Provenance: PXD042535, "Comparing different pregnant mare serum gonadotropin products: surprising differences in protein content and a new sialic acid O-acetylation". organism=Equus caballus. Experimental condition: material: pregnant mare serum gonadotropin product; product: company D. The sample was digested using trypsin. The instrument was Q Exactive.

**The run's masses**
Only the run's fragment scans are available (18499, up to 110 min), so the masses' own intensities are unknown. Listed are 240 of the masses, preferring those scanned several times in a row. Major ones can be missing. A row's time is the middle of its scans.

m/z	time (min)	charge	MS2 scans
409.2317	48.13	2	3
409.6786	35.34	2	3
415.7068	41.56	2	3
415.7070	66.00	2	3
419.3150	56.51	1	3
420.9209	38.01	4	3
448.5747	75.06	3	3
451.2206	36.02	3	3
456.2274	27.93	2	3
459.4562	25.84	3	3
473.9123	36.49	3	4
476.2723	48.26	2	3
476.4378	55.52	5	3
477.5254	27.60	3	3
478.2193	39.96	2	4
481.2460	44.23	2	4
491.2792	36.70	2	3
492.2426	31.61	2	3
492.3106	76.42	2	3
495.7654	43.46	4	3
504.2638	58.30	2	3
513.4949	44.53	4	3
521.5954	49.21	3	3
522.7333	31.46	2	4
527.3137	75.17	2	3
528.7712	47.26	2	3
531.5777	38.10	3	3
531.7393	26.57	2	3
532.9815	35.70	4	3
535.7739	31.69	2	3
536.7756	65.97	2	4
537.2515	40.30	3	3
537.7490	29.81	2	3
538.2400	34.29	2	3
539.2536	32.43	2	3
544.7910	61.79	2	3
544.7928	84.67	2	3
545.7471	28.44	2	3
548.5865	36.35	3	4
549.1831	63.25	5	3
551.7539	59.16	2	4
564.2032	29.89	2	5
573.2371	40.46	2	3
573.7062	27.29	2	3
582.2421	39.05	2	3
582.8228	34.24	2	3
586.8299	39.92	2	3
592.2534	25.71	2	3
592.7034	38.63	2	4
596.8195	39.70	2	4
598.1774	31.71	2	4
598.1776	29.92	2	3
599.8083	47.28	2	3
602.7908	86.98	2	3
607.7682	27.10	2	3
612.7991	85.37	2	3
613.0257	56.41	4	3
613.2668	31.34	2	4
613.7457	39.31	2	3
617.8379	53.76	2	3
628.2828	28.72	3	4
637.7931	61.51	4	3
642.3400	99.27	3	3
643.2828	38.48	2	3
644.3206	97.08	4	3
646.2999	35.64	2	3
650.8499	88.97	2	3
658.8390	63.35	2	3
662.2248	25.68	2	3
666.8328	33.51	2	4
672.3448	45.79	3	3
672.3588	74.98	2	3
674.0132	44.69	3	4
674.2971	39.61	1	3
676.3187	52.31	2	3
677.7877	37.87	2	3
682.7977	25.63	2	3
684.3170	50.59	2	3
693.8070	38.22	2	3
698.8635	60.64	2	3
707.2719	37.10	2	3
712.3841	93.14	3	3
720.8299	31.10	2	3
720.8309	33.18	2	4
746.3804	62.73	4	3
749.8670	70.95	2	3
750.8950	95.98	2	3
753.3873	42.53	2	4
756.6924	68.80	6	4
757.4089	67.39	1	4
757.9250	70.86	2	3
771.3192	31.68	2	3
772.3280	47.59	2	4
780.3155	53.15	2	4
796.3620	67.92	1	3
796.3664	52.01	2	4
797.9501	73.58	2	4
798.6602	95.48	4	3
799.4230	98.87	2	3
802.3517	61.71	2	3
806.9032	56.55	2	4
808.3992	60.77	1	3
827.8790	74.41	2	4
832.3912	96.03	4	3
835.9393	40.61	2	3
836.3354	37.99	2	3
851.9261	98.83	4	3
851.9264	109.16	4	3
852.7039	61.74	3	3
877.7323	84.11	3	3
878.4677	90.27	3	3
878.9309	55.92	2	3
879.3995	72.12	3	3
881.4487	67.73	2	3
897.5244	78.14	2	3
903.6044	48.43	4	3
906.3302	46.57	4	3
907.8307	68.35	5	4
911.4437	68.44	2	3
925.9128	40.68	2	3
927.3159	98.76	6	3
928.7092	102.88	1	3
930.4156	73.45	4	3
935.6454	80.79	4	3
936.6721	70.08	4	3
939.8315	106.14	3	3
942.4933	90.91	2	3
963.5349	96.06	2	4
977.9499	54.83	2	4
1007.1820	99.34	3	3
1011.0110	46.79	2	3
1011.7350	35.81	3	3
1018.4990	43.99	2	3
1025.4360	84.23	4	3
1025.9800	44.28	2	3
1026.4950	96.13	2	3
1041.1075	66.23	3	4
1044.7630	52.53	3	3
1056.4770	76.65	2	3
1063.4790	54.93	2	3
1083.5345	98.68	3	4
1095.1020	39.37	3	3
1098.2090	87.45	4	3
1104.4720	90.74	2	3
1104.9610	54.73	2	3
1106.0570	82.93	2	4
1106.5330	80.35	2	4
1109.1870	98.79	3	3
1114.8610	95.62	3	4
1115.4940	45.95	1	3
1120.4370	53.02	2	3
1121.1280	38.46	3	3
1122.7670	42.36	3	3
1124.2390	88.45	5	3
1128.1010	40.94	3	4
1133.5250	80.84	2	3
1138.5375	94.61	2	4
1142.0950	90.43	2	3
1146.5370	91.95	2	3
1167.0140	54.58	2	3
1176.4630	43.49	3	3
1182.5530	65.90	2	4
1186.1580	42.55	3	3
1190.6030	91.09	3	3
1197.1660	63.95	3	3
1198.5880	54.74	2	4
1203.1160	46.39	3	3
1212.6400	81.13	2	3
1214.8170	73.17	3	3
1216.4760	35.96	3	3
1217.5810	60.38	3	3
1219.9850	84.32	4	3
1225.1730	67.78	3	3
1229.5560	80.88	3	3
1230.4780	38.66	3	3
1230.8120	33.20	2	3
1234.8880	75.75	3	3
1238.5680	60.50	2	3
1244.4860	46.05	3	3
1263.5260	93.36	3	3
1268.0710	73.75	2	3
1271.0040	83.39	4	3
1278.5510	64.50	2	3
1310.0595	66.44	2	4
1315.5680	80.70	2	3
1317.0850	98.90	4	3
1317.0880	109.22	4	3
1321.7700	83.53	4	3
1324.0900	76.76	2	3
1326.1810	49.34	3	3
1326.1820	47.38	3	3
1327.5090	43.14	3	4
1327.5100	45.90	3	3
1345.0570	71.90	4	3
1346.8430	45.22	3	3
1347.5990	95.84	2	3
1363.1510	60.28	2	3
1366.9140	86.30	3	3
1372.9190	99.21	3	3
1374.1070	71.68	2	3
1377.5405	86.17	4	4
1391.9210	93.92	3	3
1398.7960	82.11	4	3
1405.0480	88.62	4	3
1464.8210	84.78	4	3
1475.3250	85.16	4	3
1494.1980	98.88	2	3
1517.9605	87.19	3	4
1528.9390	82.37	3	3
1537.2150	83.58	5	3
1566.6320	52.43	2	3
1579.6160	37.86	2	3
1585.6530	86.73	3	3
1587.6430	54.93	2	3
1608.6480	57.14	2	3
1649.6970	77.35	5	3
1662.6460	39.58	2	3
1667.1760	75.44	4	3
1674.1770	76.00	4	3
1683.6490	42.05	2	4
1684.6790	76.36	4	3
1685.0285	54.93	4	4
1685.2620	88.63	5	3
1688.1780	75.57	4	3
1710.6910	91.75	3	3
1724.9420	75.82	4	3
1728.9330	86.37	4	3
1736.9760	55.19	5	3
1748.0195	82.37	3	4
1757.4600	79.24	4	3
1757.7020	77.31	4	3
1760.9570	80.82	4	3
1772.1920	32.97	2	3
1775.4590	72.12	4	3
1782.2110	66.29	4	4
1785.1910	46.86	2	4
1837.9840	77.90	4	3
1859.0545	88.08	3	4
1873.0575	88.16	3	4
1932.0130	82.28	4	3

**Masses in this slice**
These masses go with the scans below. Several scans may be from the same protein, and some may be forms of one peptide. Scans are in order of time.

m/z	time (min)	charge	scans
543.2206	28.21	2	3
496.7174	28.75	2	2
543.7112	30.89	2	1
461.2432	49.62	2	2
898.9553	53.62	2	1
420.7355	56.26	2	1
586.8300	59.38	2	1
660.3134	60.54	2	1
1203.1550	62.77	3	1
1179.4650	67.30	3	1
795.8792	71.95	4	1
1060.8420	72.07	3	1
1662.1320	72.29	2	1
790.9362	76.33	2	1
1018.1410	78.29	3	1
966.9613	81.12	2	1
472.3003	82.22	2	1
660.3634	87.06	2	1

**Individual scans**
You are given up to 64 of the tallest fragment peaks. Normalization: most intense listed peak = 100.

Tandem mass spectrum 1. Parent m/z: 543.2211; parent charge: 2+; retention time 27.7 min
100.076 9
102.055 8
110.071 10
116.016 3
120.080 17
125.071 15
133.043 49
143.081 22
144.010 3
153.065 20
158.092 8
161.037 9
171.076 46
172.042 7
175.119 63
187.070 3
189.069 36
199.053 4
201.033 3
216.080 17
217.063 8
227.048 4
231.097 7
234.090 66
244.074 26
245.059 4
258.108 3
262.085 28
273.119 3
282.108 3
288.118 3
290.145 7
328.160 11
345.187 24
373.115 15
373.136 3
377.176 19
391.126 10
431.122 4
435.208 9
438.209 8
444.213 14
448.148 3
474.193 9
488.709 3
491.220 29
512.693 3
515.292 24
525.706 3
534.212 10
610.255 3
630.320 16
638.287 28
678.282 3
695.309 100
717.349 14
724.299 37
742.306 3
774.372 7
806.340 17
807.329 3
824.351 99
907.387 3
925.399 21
Fragment annotation:
102.06: imm E
120.08: imm F
133.04: a1
158.09: y1-NH3
175.12: y1
187.07: EG internal
231.10: TE internal
234.09: a2
244.07: b2-H2O
262.09: b2
273.12: y2-NH3
288.12: TEG internal
290.15: y2
373.12: b3-H2O
377.18: y3
391.13: b3
448.15: b4
474.19: y4-NH3
491.22: y4
534.21: prec-H2O++
638.29: y5
678.28: y6-NH3
695.31: y6
806.34: y7-H2O
807.33: y7-NH3
824.35: y7
907.39: y8-H2O
925.40: y8
Match: C[+57.0215]TEGFNSDR
Est. probability: 0.99
Source protein: Vitronectin (VTN, F6V881)

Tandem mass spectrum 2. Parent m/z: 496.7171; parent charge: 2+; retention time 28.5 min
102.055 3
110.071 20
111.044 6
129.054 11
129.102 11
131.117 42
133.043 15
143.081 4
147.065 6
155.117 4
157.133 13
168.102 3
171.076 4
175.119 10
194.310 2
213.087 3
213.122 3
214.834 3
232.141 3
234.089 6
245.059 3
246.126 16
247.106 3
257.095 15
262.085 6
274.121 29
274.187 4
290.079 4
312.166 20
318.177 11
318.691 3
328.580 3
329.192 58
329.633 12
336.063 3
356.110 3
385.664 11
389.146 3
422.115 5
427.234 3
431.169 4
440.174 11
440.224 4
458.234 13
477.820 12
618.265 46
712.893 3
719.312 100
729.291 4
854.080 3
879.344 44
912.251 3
Fragment annotation:
102.06: imm E
133.04: imm C(cam)
175.12: y1
232.14: y2
234.09: C[+57.0215]T-CO internal
246.13: a2
262.09: C[+57.0215]T internal
274.12: b2
290.08: C[+57.0215]E internal
312.17: y3-NH3
329.19: y3
422.12: C[+57.0215]TC[+57.0215] internal
431.17: y7-H2O++
440.17: y7++
440.22: y4-H2O
458.23: y4
618.27: y5
719.31: y6
879.34: y7
Match: IC[+57.0215]TC[+57.0215]EPGR
Est. probability: 0.99
Source protein: TNF receptor superfamily member 1B (TNFRSF1B, F6PQ32)

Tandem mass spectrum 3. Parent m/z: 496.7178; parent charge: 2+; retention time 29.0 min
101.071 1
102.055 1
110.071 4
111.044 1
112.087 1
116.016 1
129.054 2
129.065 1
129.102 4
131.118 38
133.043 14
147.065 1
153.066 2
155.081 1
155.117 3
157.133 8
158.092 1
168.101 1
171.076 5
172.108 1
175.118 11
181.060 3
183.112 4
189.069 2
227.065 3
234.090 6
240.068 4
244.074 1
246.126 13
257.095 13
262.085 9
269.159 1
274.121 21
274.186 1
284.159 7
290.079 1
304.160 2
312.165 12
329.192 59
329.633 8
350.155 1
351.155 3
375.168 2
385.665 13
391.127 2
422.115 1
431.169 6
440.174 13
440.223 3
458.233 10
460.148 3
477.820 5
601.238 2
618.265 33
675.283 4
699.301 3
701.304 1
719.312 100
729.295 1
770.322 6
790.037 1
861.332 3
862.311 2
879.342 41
Same precursor as scan 2. Recurring here: scan 2's b2, y1, y3, y4, y5, y6, y7 and y7++.
Fragment annotation:
102.06: imm E
112.09: imm R-NH3
133.04: imm C(cam)
155.08: PG internal
158.09: y1-NH3
175.12: y1
234.09: C[+57.0215]T-CO internal
244.07: C[+57.0215]T-H2O internal
246.13: a2
262.09: C[+57.0215]T internal
274.12: b2
290.08: C[+57.0215]E internal
312.17: y3-NH3
329.19: y3
351.16: y6-H2O++
375.17: b3
391.13: TC[+57.0215]E internal
422.12: C[+57.0215]TC[+57.0215] internal
431.17: y7-H2O++
440.17: y7++
440.22: y4-H2O
458.23: y4
601.24: y5-NH3
618.27: y5
701.30: y6-H2O
719.31: y6
861.33: y7-H2O
862.31: y7-NH3
879.34: y7
Match: IC[+57.0215]TC[+57.0215]EPGR
Est. probability: 0.99
Source protein: TNF receptor superfamily member 1B (TNFRSF1B, F6PQ32)

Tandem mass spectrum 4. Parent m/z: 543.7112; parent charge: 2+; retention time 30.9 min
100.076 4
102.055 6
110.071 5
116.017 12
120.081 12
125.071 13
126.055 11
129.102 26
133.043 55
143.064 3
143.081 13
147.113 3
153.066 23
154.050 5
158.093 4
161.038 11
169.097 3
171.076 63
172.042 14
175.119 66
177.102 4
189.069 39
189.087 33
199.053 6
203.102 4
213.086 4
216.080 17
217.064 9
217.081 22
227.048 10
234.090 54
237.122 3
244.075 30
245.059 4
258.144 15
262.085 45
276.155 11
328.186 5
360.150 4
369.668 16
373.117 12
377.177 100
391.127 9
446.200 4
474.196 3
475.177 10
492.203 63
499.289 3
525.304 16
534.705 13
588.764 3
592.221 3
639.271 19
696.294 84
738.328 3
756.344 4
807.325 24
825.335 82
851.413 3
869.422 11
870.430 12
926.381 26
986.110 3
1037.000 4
Relative to scan 1, the neutral mass is about 0.98 Da heavier. The peaks in common include that scan's b2, b3, y1 and y3. Moved by the same mass: scan 1's y4 to 492.20, y5 to 639.27, y6 to 696.29, y7 to 825.34, y8 to 926.38.
Fragment annotation:
102.06: imm E
120.08: imm F
133.04: a1
158.09: y1-NH3
175.12: y1
234.09: a2
244.08: b2-H2O
262.09: b2
360.15: y3-NH3
373.12: b3-H2O
377.18: y3
391.13: b3
474.20: y4-H2O
475.18: y4-NH3
492.20: y4
534.71: prec-H2O++
639.27: y5
696.29: y6
807.33: y7-H2O
825.34: y7
926.38: y8
Match: C[+57.0215]TEGFN[+0.9840]SDR
Est. probability: 0.99
Source protein: Vitronectin (VTN, F6V881)

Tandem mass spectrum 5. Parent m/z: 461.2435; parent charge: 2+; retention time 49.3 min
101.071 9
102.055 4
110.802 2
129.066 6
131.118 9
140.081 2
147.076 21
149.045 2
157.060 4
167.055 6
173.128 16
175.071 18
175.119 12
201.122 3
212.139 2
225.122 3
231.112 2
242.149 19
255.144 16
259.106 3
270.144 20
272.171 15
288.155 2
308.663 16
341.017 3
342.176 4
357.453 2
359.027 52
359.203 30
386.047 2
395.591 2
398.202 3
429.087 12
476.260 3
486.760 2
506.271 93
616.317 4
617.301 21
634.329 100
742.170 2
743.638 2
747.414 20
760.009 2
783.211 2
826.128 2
Fragment annotation:
101.07: imm Q
147.08: a2
157.06: b2-H2O
173.13: SI-CO internal
175.07: b2
175.12: y1
201.12: SI internal
242.15: IQ internal
255.14: y2-NH3
270.14: b3-H2O
272.17: y2
288.16: b3
308.66: y5-H2O++
342.18: y3-NH3
359.20: y3
398.20: b4-H2O
506.27: y4
616.32: y5-H2O
617.30: y5-NH3
634.33: y5
747.41: y6
Match: SSIQFSPR
Est. probability: 0.99
Source protein: Multimerin-1 (MMRN1, F7A1S2)

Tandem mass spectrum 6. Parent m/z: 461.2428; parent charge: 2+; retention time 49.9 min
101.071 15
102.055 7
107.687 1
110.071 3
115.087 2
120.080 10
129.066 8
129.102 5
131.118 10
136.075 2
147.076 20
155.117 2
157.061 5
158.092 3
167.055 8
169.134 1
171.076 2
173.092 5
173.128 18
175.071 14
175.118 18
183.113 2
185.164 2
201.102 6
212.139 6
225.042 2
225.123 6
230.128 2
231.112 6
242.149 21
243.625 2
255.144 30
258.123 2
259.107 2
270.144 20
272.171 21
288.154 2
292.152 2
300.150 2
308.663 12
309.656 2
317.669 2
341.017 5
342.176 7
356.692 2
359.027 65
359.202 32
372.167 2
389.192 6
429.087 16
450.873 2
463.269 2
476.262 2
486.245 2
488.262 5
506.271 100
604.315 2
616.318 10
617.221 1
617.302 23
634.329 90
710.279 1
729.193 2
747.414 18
Same precursor as scan 5. Shared peaks include scan 5's b2, b3, y1, y2, y3, y4, y5 and y6.
Fragment annotation:
101.07: imm Q
120.08: imm F
147.08: a2
157.06: b2-H2O
158.09: y1-NH3
175.07: b2
175.12: y1
242.15: IQ internal
255.14: y2-NH3
270.14: b3-H2O
272.17: y2
288.15: b3
308.66: y5-H2O++
317.67: y5++
342.18: y3-NH3
359.20: y3
488.26: y4-H2O
506.27: y4
616.32: y5-H2O
617.30: y5-NH3
634.33: y5
747.41: y6
Match: SSIQFSPR
Est. probability: 0.99
Source protein: Multimerin-1 (MMRN1, F7A1S2)

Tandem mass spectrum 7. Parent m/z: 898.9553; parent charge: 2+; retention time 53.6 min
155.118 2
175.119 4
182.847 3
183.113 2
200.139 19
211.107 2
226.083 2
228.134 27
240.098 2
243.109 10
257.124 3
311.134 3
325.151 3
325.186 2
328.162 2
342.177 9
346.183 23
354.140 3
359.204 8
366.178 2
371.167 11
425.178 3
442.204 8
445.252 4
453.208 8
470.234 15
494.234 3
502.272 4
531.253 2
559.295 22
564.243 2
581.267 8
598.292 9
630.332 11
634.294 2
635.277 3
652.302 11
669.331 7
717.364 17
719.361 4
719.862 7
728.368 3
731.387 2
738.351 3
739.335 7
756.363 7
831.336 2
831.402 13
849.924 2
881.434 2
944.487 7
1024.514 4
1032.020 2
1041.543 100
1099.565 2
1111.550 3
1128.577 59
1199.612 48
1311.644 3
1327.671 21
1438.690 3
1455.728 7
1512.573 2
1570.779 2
Fragment annotation:
175.12: y1
200.14: a2
211.11: b2-NH3
228.13: b2
243.11: NQ internal
257.12: QQ internal
325.15: b3-NH3
325.19: PLN internal
328.16: QQA internal
342.18: b3
346.18: y3
371.17: NQQ internal
442.20: NQQA internal
445.25: y4
453.21: b4-NH3
470.23: b4
502.27: y5
559.30: y6
581.27: b5-NH3
598.29: b5
630.33: y7
652.30: b6-NH3
669.33: b6
717.36: y8
719.36: y15-H2O++
719.86: y15-H2O++ isotope
728.37: y15++
738.35: b7-H2O
739.34: b7-NH3
756.36: b7
831.40: y9
944.49: y10
1024.51: y11-NH3
1041.54: y11
1111.55: y12-NH3
1128.58: y12
1199.61: y13
1327.67: y14
1438.69: y15-NH3
1455.73: y15
Match: NLNQQASPLNSAGGVGNR
Est. probability: 0.99
Source protein: Multimerin-1 (MMRN1, F7A1S2)

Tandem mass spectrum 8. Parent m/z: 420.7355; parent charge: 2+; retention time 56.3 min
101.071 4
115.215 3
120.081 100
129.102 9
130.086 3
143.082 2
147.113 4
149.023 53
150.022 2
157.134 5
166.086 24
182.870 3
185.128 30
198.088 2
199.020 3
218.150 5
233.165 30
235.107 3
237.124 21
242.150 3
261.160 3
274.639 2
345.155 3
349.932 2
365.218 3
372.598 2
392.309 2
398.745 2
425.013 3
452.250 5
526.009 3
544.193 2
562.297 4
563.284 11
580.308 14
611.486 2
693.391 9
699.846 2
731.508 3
Fragment annotation:
101.07: imm Q
120.08: imm F
129.10: y1-H2O
130.09: y1-NH3
147.11: y1
218.15: y2
233.17: a2
235.11: SF internal
242.15: LQ internal
261.16: b2
365.22: y3
452.25: y4
562.30: y5-H2O
563.28: y5-NH3
580.31: y5
693.39: y6
Match: FLQSFAK
Est. probability: 0.99
Source protein: Multimerin-1 (MMRN1, F7A1S2)

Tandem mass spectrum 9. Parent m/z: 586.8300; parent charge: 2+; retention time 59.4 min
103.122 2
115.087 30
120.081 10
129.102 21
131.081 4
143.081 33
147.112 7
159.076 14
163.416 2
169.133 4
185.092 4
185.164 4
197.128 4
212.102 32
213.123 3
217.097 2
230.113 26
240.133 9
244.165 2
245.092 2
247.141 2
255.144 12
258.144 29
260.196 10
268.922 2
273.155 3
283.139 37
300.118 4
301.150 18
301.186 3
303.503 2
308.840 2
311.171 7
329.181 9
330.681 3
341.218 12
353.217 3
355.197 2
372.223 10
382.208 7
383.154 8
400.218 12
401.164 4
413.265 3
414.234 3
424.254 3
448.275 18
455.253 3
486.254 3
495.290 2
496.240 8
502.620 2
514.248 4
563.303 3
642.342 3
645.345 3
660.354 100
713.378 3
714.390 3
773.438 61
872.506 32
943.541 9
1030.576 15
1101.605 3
Fragment annotation:
115.09: a2
129.10: y1-H2O
131.08: AS-CO internal
143.08: b2
147.11: y1
159.08: AS internal
212.10: b3-H2O
230.11: b3
240.13: SAV-H2O internal
258.14: SAV internal
260.20: y2
273.16: a4
283.14: b4-H2O
300.12: PDS internal
301.15: b4
329.18: ASAV internal
330.68: y6++
372.22: a5
382.21: b5-H2O
400.22: b5
401.16: PDST internal
448.28: y4
495.29: b6-H2O
514.25: PDSTL internal
563.30: y5
642.34: y6-H2O
660.35: y6
773.44: y7
872.51: y8
943.54: y9
1030.58: y10
1101.61: y11
Match: AASAVLPDSTLK
Est. probability: 0.99
Source protein: Multimerin-1 (MMRN1, F7A1S2)

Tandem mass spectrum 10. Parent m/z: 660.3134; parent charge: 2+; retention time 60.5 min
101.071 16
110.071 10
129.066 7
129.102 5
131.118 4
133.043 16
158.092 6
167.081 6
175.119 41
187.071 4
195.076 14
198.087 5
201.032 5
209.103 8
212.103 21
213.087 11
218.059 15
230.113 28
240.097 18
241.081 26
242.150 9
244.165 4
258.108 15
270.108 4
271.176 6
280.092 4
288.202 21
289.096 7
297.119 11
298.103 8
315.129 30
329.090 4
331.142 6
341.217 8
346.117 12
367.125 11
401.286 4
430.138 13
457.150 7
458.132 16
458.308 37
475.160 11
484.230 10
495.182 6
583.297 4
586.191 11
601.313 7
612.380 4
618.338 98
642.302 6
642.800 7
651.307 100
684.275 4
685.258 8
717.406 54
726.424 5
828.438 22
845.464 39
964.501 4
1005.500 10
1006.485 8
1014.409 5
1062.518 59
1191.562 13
Fragment annotation:
101.07: a1
133.04: imm C(cam)
158.09: y1-NH3
175.12: y1
187.07: EG internal
218.06: GC[+57.0215] internal
230.11: a2
240.10: b2-H2O
241.08: b2-NH3
258.11: b2
271.18: y2-NH3
288.20: y2
289.10: C[+57.0215]Q internal
297.12: b3-H2O
298.10: b3-NH3
315.13: b3
331.14: C[+57.0215]GL internal
346.12: GC[+57.0215]Q internal
401.29: y3
457.15: b4-H2O
458.13: b4-NH3
458.31: y4
475.16: b4
586.19: b5-NH3
601.31: y5-NH3
618.34: y5
651.31: prec-H2O++
684.28: b6-H2O
685.26: b6-NH3
717.41: y6
828.44: y7-NH3
845.46: y7
1005.50: y8
1014.41: b9-H2O
1062.52: y9
1191.56: y10
Match: QEGC[+57.0215]QVC[+57.0215]GLLR
Est. probability: 0.99
Source protein: TNF receptor superfamily member 1B (TNFRSF1B, F6PQ32)

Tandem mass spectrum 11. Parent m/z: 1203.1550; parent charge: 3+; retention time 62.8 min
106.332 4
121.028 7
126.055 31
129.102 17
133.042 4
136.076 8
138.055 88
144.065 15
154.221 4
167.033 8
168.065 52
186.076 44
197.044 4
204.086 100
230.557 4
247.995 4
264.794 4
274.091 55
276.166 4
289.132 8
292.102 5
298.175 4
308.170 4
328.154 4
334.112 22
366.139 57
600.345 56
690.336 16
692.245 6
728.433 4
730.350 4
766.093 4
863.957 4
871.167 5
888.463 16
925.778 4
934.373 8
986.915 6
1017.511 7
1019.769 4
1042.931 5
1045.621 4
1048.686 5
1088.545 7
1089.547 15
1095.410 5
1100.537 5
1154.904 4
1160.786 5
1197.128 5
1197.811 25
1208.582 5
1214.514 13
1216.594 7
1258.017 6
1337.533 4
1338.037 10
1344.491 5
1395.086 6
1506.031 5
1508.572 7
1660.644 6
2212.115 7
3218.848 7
Fragment annotation:
133.04: imm C(cam)
136.08: imm Y
276.17: y2
289.13: b2
600.35: y5
690.34: y11++
692.25: b5
728.43: y6
888.46: y7
934.37: b7
986.92: y16++
1017.51: y8
1088.55: y9
1197.13: prec-H2O+++
1216.59: y10
1337.53: y21++
1338.04: y21++ isotope
1344.49: b10
Match: KC[+57.0215]QC[+57.0215]DELC[+57.0215]SYYQSC[+57.0215]C[+57.0215]ADYQAEC[+57.0215]KPQVTR
Est. probability: 0.90
Source protein: Vitronectin (VTN, F6V881)

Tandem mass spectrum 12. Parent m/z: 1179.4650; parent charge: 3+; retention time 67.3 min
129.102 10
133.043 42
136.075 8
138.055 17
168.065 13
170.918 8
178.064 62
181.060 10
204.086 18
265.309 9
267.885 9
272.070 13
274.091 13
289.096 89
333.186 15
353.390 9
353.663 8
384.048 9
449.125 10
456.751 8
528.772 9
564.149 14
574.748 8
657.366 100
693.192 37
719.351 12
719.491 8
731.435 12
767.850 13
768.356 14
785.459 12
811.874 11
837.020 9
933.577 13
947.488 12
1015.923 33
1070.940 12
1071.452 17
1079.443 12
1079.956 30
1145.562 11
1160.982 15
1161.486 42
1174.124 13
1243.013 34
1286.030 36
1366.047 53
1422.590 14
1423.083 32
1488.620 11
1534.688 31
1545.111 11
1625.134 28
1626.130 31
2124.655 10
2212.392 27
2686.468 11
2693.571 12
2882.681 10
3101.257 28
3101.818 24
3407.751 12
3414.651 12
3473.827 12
Fragment annotation: no ion series assigned
Match: no reliable match

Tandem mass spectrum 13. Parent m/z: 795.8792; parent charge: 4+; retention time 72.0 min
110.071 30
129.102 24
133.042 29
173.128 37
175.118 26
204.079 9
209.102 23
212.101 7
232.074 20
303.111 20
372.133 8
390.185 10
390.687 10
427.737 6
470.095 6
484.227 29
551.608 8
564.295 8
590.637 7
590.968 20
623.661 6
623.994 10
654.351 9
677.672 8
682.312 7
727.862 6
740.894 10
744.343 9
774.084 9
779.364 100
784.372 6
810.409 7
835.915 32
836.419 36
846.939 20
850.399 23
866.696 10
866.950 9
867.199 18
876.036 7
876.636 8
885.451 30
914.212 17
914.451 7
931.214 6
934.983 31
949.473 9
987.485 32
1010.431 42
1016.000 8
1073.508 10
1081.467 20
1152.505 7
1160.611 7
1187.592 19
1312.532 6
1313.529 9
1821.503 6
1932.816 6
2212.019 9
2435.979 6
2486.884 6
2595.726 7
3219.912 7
Fragment annotation:
133.04: imm C(cam)
175.12: y1
303.11: C[+57.0215]AA internal
390.19: y7++
590.64: b18+++
623.66: b19+++
623.99: b19+++ isotope
682.31: y6
744.34: b7
779.36: y7
835.92: b17++
836.42: b17++ isotope
850.40: y8
885.45: b18++
914.45: b9
934.98: b19++
1010.43: y9
1081.47: y10
1152.51: y11
1312.53: y12
1313.53: y12 isotope
Match: KC[+57.0215]PPGFGVAKPGTATSNVVC[+57.0215]AAC[+57.0215]APGTFSDR
Est. probability: 0.90
Source protein: TNF receptor superfamily member 1B (TNFRSF1B, F6PQ32)

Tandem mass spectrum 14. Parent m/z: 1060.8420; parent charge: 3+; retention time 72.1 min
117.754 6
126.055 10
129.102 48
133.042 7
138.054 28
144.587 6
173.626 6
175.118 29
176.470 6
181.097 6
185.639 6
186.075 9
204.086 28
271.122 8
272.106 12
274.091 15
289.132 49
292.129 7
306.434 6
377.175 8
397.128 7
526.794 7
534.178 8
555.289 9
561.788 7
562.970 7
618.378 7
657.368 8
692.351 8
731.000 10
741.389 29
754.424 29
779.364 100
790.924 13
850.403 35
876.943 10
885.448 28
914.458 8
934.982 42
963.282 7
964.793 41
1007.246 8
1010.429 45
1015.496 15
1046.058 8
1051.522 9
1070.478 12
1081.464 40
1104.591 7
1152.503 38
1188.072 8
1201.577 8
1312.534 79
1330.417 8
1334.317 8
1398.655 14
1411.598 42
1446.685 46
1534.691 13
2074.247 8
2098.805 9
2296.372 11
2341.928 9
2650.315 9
Same neutral mass as scan 13, at another charge and at about the same time. The peaks in common include that scan's b19++, y1, y7, y8, y9, y10, y11 and y12.
Fragment annotation:
133.04: imm C(cam)
175.12: y1
271.12: b2-H2O
272.11: b2-NH3
289.13: b2
377.18: y3
555.29: PPGFGV internal
561.79: b11-NH3++
779.36: y7
850.40: y8
876.94: b18-NH3++
885.45: b18++
914.46: b9
934.98: b19++
964.79: y29+++
1010.43: y9
1081.46: y10
1152.50: y11
1201.58: b24++
1312.53: y12
1411.60: y13
1446.69: y29++
Match: KC[+57.0215]PPGFGVAKPGTATSNVVC[+57.0215]AAC[+57.0215]APGTFSDR
Est. probability: 0.90
Source protein: TNF receptor superfamily member 1B (TNFRSF1B, F6PQ32)

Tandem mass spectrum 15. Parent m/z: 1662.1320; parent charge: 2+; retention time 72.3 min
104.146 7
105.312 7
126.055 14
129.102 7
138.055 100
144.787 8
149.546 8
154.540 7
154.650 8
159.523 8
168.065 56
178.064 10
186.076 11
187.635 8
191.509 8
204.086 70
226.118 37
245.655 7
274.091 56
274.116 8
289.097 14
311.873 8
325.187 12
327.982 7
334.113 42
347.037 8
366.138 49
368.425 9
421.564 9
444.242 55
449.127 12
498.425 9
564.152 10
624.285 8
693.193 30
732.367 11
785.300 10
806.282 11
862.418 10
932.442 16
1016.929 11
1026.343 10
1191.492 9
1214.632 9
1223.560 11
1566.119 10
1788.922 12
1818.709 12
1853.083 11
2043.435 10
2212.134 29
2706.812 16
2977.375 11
Fragment annotation:
289.10: b2
444.24: y4
449.13: b3
564.15: b4
693.19: b5
732.37: y6
806.28: b6
932.44: y8
1223.56: y10
Match: C[+57.0215]QC[+57.0215]DELC[+57.0215]SYYQSC[+57.0215]C[+57.0215]ADYQAEC[+57.0215]KPQVT
Est. probability: 0.90
Source protein: Vitronectin (VTN, F6V881)

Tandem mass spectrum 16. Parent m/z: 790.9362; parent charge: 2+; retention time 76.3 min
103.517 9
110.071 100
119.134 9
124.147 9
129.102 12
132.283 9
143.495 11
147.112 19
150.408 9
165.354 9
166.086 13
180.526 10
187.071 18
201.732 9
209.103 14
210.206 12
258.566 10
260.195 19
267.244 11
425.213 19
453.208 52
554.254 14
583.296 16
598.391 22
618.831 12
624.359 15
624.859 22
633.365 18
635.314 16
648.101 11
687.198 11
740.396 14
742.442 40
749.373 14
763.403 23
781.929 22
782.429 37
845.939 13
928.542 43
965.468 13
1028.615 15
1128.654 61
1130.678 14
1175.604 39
Fragment annotation:
110.07: imm H
129.10: y1-H2O
147.11: y1
260.20: y2
425.21: a4
453.21: b4
554.25: b5
598.39: y5
624.36: y12-H2O++
624.86: y12-H2O++ isotope
633.37: y12++
635.31: b6-H2O
742.44: y7
781.93: prec-H2O++
782.43: prec-H2O++ isotope
928.54: y9
965.47: b10-H2O
1128.65: y11
1175.60: b12-H2O
Match: DSLHTVSVGSPLQLK
Est. probability: 0.99
Source protein: B and T lymphocyte associated (BTLA, A0A9L0S7M1)

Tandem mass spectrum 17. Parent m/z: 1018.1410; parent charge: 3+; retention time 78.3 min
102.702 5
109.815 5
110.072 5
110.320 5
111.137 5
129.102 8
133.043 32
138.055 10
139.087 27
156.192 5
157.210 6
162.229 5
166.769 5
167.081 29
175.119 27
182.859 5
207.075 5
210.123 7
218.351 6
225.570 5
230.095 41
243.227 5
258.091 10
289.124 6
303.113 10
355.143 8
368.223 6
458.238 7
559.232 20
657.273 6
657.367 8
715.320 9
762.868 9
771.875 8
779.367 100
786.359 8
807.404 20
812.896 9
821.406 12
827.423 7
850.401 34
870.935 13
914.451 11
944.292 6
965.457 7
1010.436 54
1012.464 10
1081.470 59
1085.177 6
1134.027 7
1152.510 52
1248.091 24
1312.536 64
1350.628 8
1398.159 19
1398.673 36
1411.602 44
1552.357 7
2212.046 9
Compared with scan 13, this peptide measures about 128.09 Da lighter. The peaks in common include that scan's y1, y7, y8, y9, y10, y11 and y12. Moved by the same mass, divided by the ion's charge: that scan's b9 to 786.36 (b8 here), b17++ to 771.88 (b16++ here), b18++ to 821.41 (b17++ here), b19++ to 870.94 (b18++ here).
Fragment annotation:
133.04: a1
175.12: y1
230.10: a2
258.09: b2
303.11: C[+57.0215]AA internal
355.14: b3
458.24: PGFGV internal
559.23: b5
715.32: b7
762.87: b16-H2O++
771.88: b16++
779.37: y7
786.36: b8
812.90: b17-NH3++
821.41: b17++
850.40: y8
870.94: b18++
914.45: b9
1010.44: y9
1012.46: prec-NH3+++
1081.47: y10
1134.03: y22++
1152.51: y11
1312.54: y12
1398.16: y28++
1411.60: y13
Match: C[+57.0215]PPGFGVAKPGTATSNVVC[+57.0215]AAC[+57.0215]APGTFSDR
Est. probability: 0.99
Source protein: TNF receptor superfamily member 1B (TNFRSF1B, F6PQ32)

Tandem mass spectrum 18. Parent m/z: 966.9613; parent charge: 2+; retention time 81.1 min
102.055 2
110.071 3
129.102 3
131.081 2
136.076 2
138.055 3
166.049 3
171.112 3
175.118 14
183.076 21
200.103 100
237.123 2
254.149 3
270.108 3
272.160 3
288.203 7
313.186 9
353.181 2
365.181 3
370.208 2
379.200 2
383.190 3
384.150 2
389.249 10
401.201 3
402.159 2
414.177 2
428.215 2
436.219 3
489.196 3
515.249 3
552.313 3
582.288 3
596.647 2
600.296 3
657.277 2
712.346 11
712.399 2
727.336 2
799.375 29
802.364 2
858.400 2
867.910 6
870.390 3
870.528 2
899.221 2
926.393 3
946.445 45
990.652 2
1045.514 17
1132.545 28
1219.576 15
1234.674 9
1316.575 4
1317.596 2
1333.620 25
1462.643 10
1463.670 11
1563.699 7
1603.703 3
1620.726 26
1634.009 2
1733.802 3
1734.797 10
Fragment annotation:
102.06: imm E
136.08: imm Y
171.11: IG internal
175.12: y1
183.08: b2-NH3
200.10: b2
254.15: IGT-H2O internal
272.16: IGT internal
288.20: y2
313.19: b3
353.18: b4-NH3
370.21: b4
389.25: y3
401.20: IGTE internal
402.16: GTEN internal
552.31: y4
582.29: b6-H2O
600.30: b6
712.35: y5
799.38: y6
802.36: y14-NH3++
858.40: y15-H2O++
870.39: b9-H2O
946.45: y7
1045.51: y8
1132.55: y9
1219.58: y10
1333.62: y11
1563.70: y13
1603.70: y14-NH3
1620.73: y14
1733.80: y15
Match: AQIGTENSSVFSC[+57.0215]YTLR
Est. probability: 0.99
Source protein: SLAM family member 6 (SLAMF6, F6W3X6)

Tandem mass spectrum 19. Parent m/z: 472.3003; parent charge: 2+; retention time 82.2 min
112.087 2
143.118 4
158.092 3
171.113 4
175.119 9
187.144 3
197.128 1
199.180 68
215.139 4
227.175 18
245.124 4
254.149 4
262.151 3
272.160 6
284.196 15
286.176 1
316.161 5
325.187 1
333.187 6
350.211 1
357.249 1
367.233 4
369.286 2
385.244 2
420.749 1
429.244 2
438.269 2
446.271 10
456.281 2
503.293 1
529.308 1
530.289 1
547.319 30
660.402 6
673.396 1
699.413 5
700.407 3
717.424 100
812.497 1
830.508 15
Fragment annotation:
112.09: imm R-NH3
143.12: a2
158.09: y1-NH3
171.11: b2
175.12: y1
284.20: b3
357.25: a4
367.23: b4-H2O
385.24: b4
438.27: b5-H2O
456.28: b5
660.40: y6
812.50: y8-H2O
830.51: y8
Match: LGLTATLVR
Est. probability: 0.90
Source protein: General transcription and DNA repair factor IIH helicase/translocase subunit XPB (ERCC3, A0A9L0S5D3)

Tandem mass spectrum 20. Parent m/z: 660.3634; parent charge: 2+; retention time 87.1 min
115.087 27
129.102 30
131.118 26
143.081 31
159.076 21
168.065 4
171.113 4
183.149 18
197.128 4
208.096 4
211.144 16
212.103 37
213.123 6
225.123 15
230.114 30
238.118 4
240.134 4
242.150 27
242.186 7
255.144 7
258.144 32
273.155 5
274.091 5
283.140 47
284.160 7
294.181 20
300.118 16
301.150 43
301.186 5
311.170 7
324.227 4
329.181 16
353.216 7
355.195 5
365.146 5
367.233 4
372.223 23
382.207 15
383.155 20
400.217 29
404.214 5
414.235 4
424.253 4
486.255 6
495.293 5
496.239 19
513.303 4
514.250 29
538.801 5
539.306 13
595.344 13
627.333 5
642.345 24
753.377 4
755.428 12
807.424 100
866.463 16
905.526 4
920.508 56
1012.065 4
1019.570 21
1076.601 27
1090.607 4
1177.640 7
Relative to scan 9, this peptide measures about 147.07 Da heavier. Recurring here: that scan's b2, b3, b4 and b5. Shifted by that mass, divided by the ion's charge: scan 9's y1 to 294.18 (y2 here), y4 to 595.34 (y5 here), y6 to 807.42 (y7 here), y6++ to 404.21 (y7++ here), y7 to 920.51 (y8 here).
Fragment annotation:
115.09: a2
143.08: b2
159.08: AS internal
171.11: AV internal
183.15: LP-CO internal
211.14: LP internal
212.10: b3-H2O
230.11: b3
240.13: SAV-H2O internal
242.19: LK internal
258.14: SAV internal
273.16: a4
283.14: b4-H2O
294.18: y2
300.12: PDS internal
301.15: b4
329.18: ASAV internal
372.22: a5
382.21: b5-H2O
400.22: b5
404.21: y7++
495.29: b6-H2O
513.30: b6
514.25: PDSTL internal
595.34: y5
642.35: PDSTLK internal
807.42: y7
920.51: y8
1019.57: y9
1090.61: y10
1177.64: y11
Match: AASAVLPDSTLKF
Est. probability: 0.99
Source protein: Multimerin-1 (MMRN1, F7A1S2)

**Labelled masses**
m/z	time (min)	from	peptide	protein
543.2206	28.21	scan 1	C[+57.0215]TEGFNSDR	VTN
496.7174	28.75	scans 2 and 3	IC[+57.0215]TC[+57.0215]EPGR	TNFRSF1B
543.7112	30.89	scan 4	C[+57.0215]TEGFN[+0.9840]SDR	VTN
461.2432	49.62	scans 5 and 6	SSIQFSPR	MMRN1
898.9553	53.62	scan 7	NLNQQASPLNSAGGVGNR	MMRN1
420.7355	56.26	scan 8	FLQSFAK	MMRN1
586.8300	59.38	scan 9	AASAVLPDSTLK	MMRN1
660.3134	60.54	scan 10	QEGC[+57.0215]QVC[+57.0215]GLLR	TNFRSF1B
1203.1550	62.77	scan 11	KC[+57.0215]QC[+57.0215]DELC[+57.0215]SYYQSC[+57.0215]C[+57.0215]ADYQAEC[+57.0215]KPQVTR	VTN
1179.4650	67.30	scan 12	unlabelled	-
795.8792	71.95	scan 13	KC[+57.0215]PPGFGVAKPGTATSNVVC[+57.0215]AAC[+57.0215]APGTFSDR	TNFRSF1B
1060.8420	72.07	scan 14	KC[+57.0215]PPGFGVAKPGTATSNVVC[+57.0215]AAC[+57.0215]APGTFSDR	TNFRSF1B
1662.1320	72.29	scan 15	C[+57.0215]QC[+57.0215]DELC[+57.0215]SYYQSC[+57.0215]C[+57.0215]ADYQAEC[+57.0215]KPQVT	VTN
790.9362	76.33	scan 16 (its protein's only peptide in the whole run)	DSLHTVSVGSPLQLK	BTLA (rests on one peptide)
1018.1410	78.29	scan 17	C[+57.0215]PPGFGVAKPGTATSNVVC[+57.0215]AAC[+57.0215]APGTFSDR	TNFRSF1B
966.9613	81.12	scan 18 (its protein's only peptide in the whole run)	AQIGTENSSVFSC[+57.0215]YTLR	SLAMF6 (rests on one peptide)
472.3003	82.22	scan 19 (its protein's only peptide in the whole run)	LGLTATLVR	ERCC3 (rests on one peptide)
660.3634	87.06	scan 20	AASAVLPDSTLKF	MMRN1

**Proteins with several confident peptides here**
- Scans 1, 4, 11 and 15: 3 peptides of Vitronectin (VTN, F6V881). These scans cover residues 28-64 of its 485 residues.
- Scans 2, 3, 10, 13, 14 and 17: 4 peptides of TNF receptor superfamily member 1B (TNFRSF1B, F6PQ32). These scans cover residues 117-124 and 131-172 of its 481 residues.
- Scans 5, 6, 7, 8, 9 and 20: 5 peptides of Multimerin-1 (MMRN1, F7A1S2). These scans cover residues 122-166 of its 1185 residues.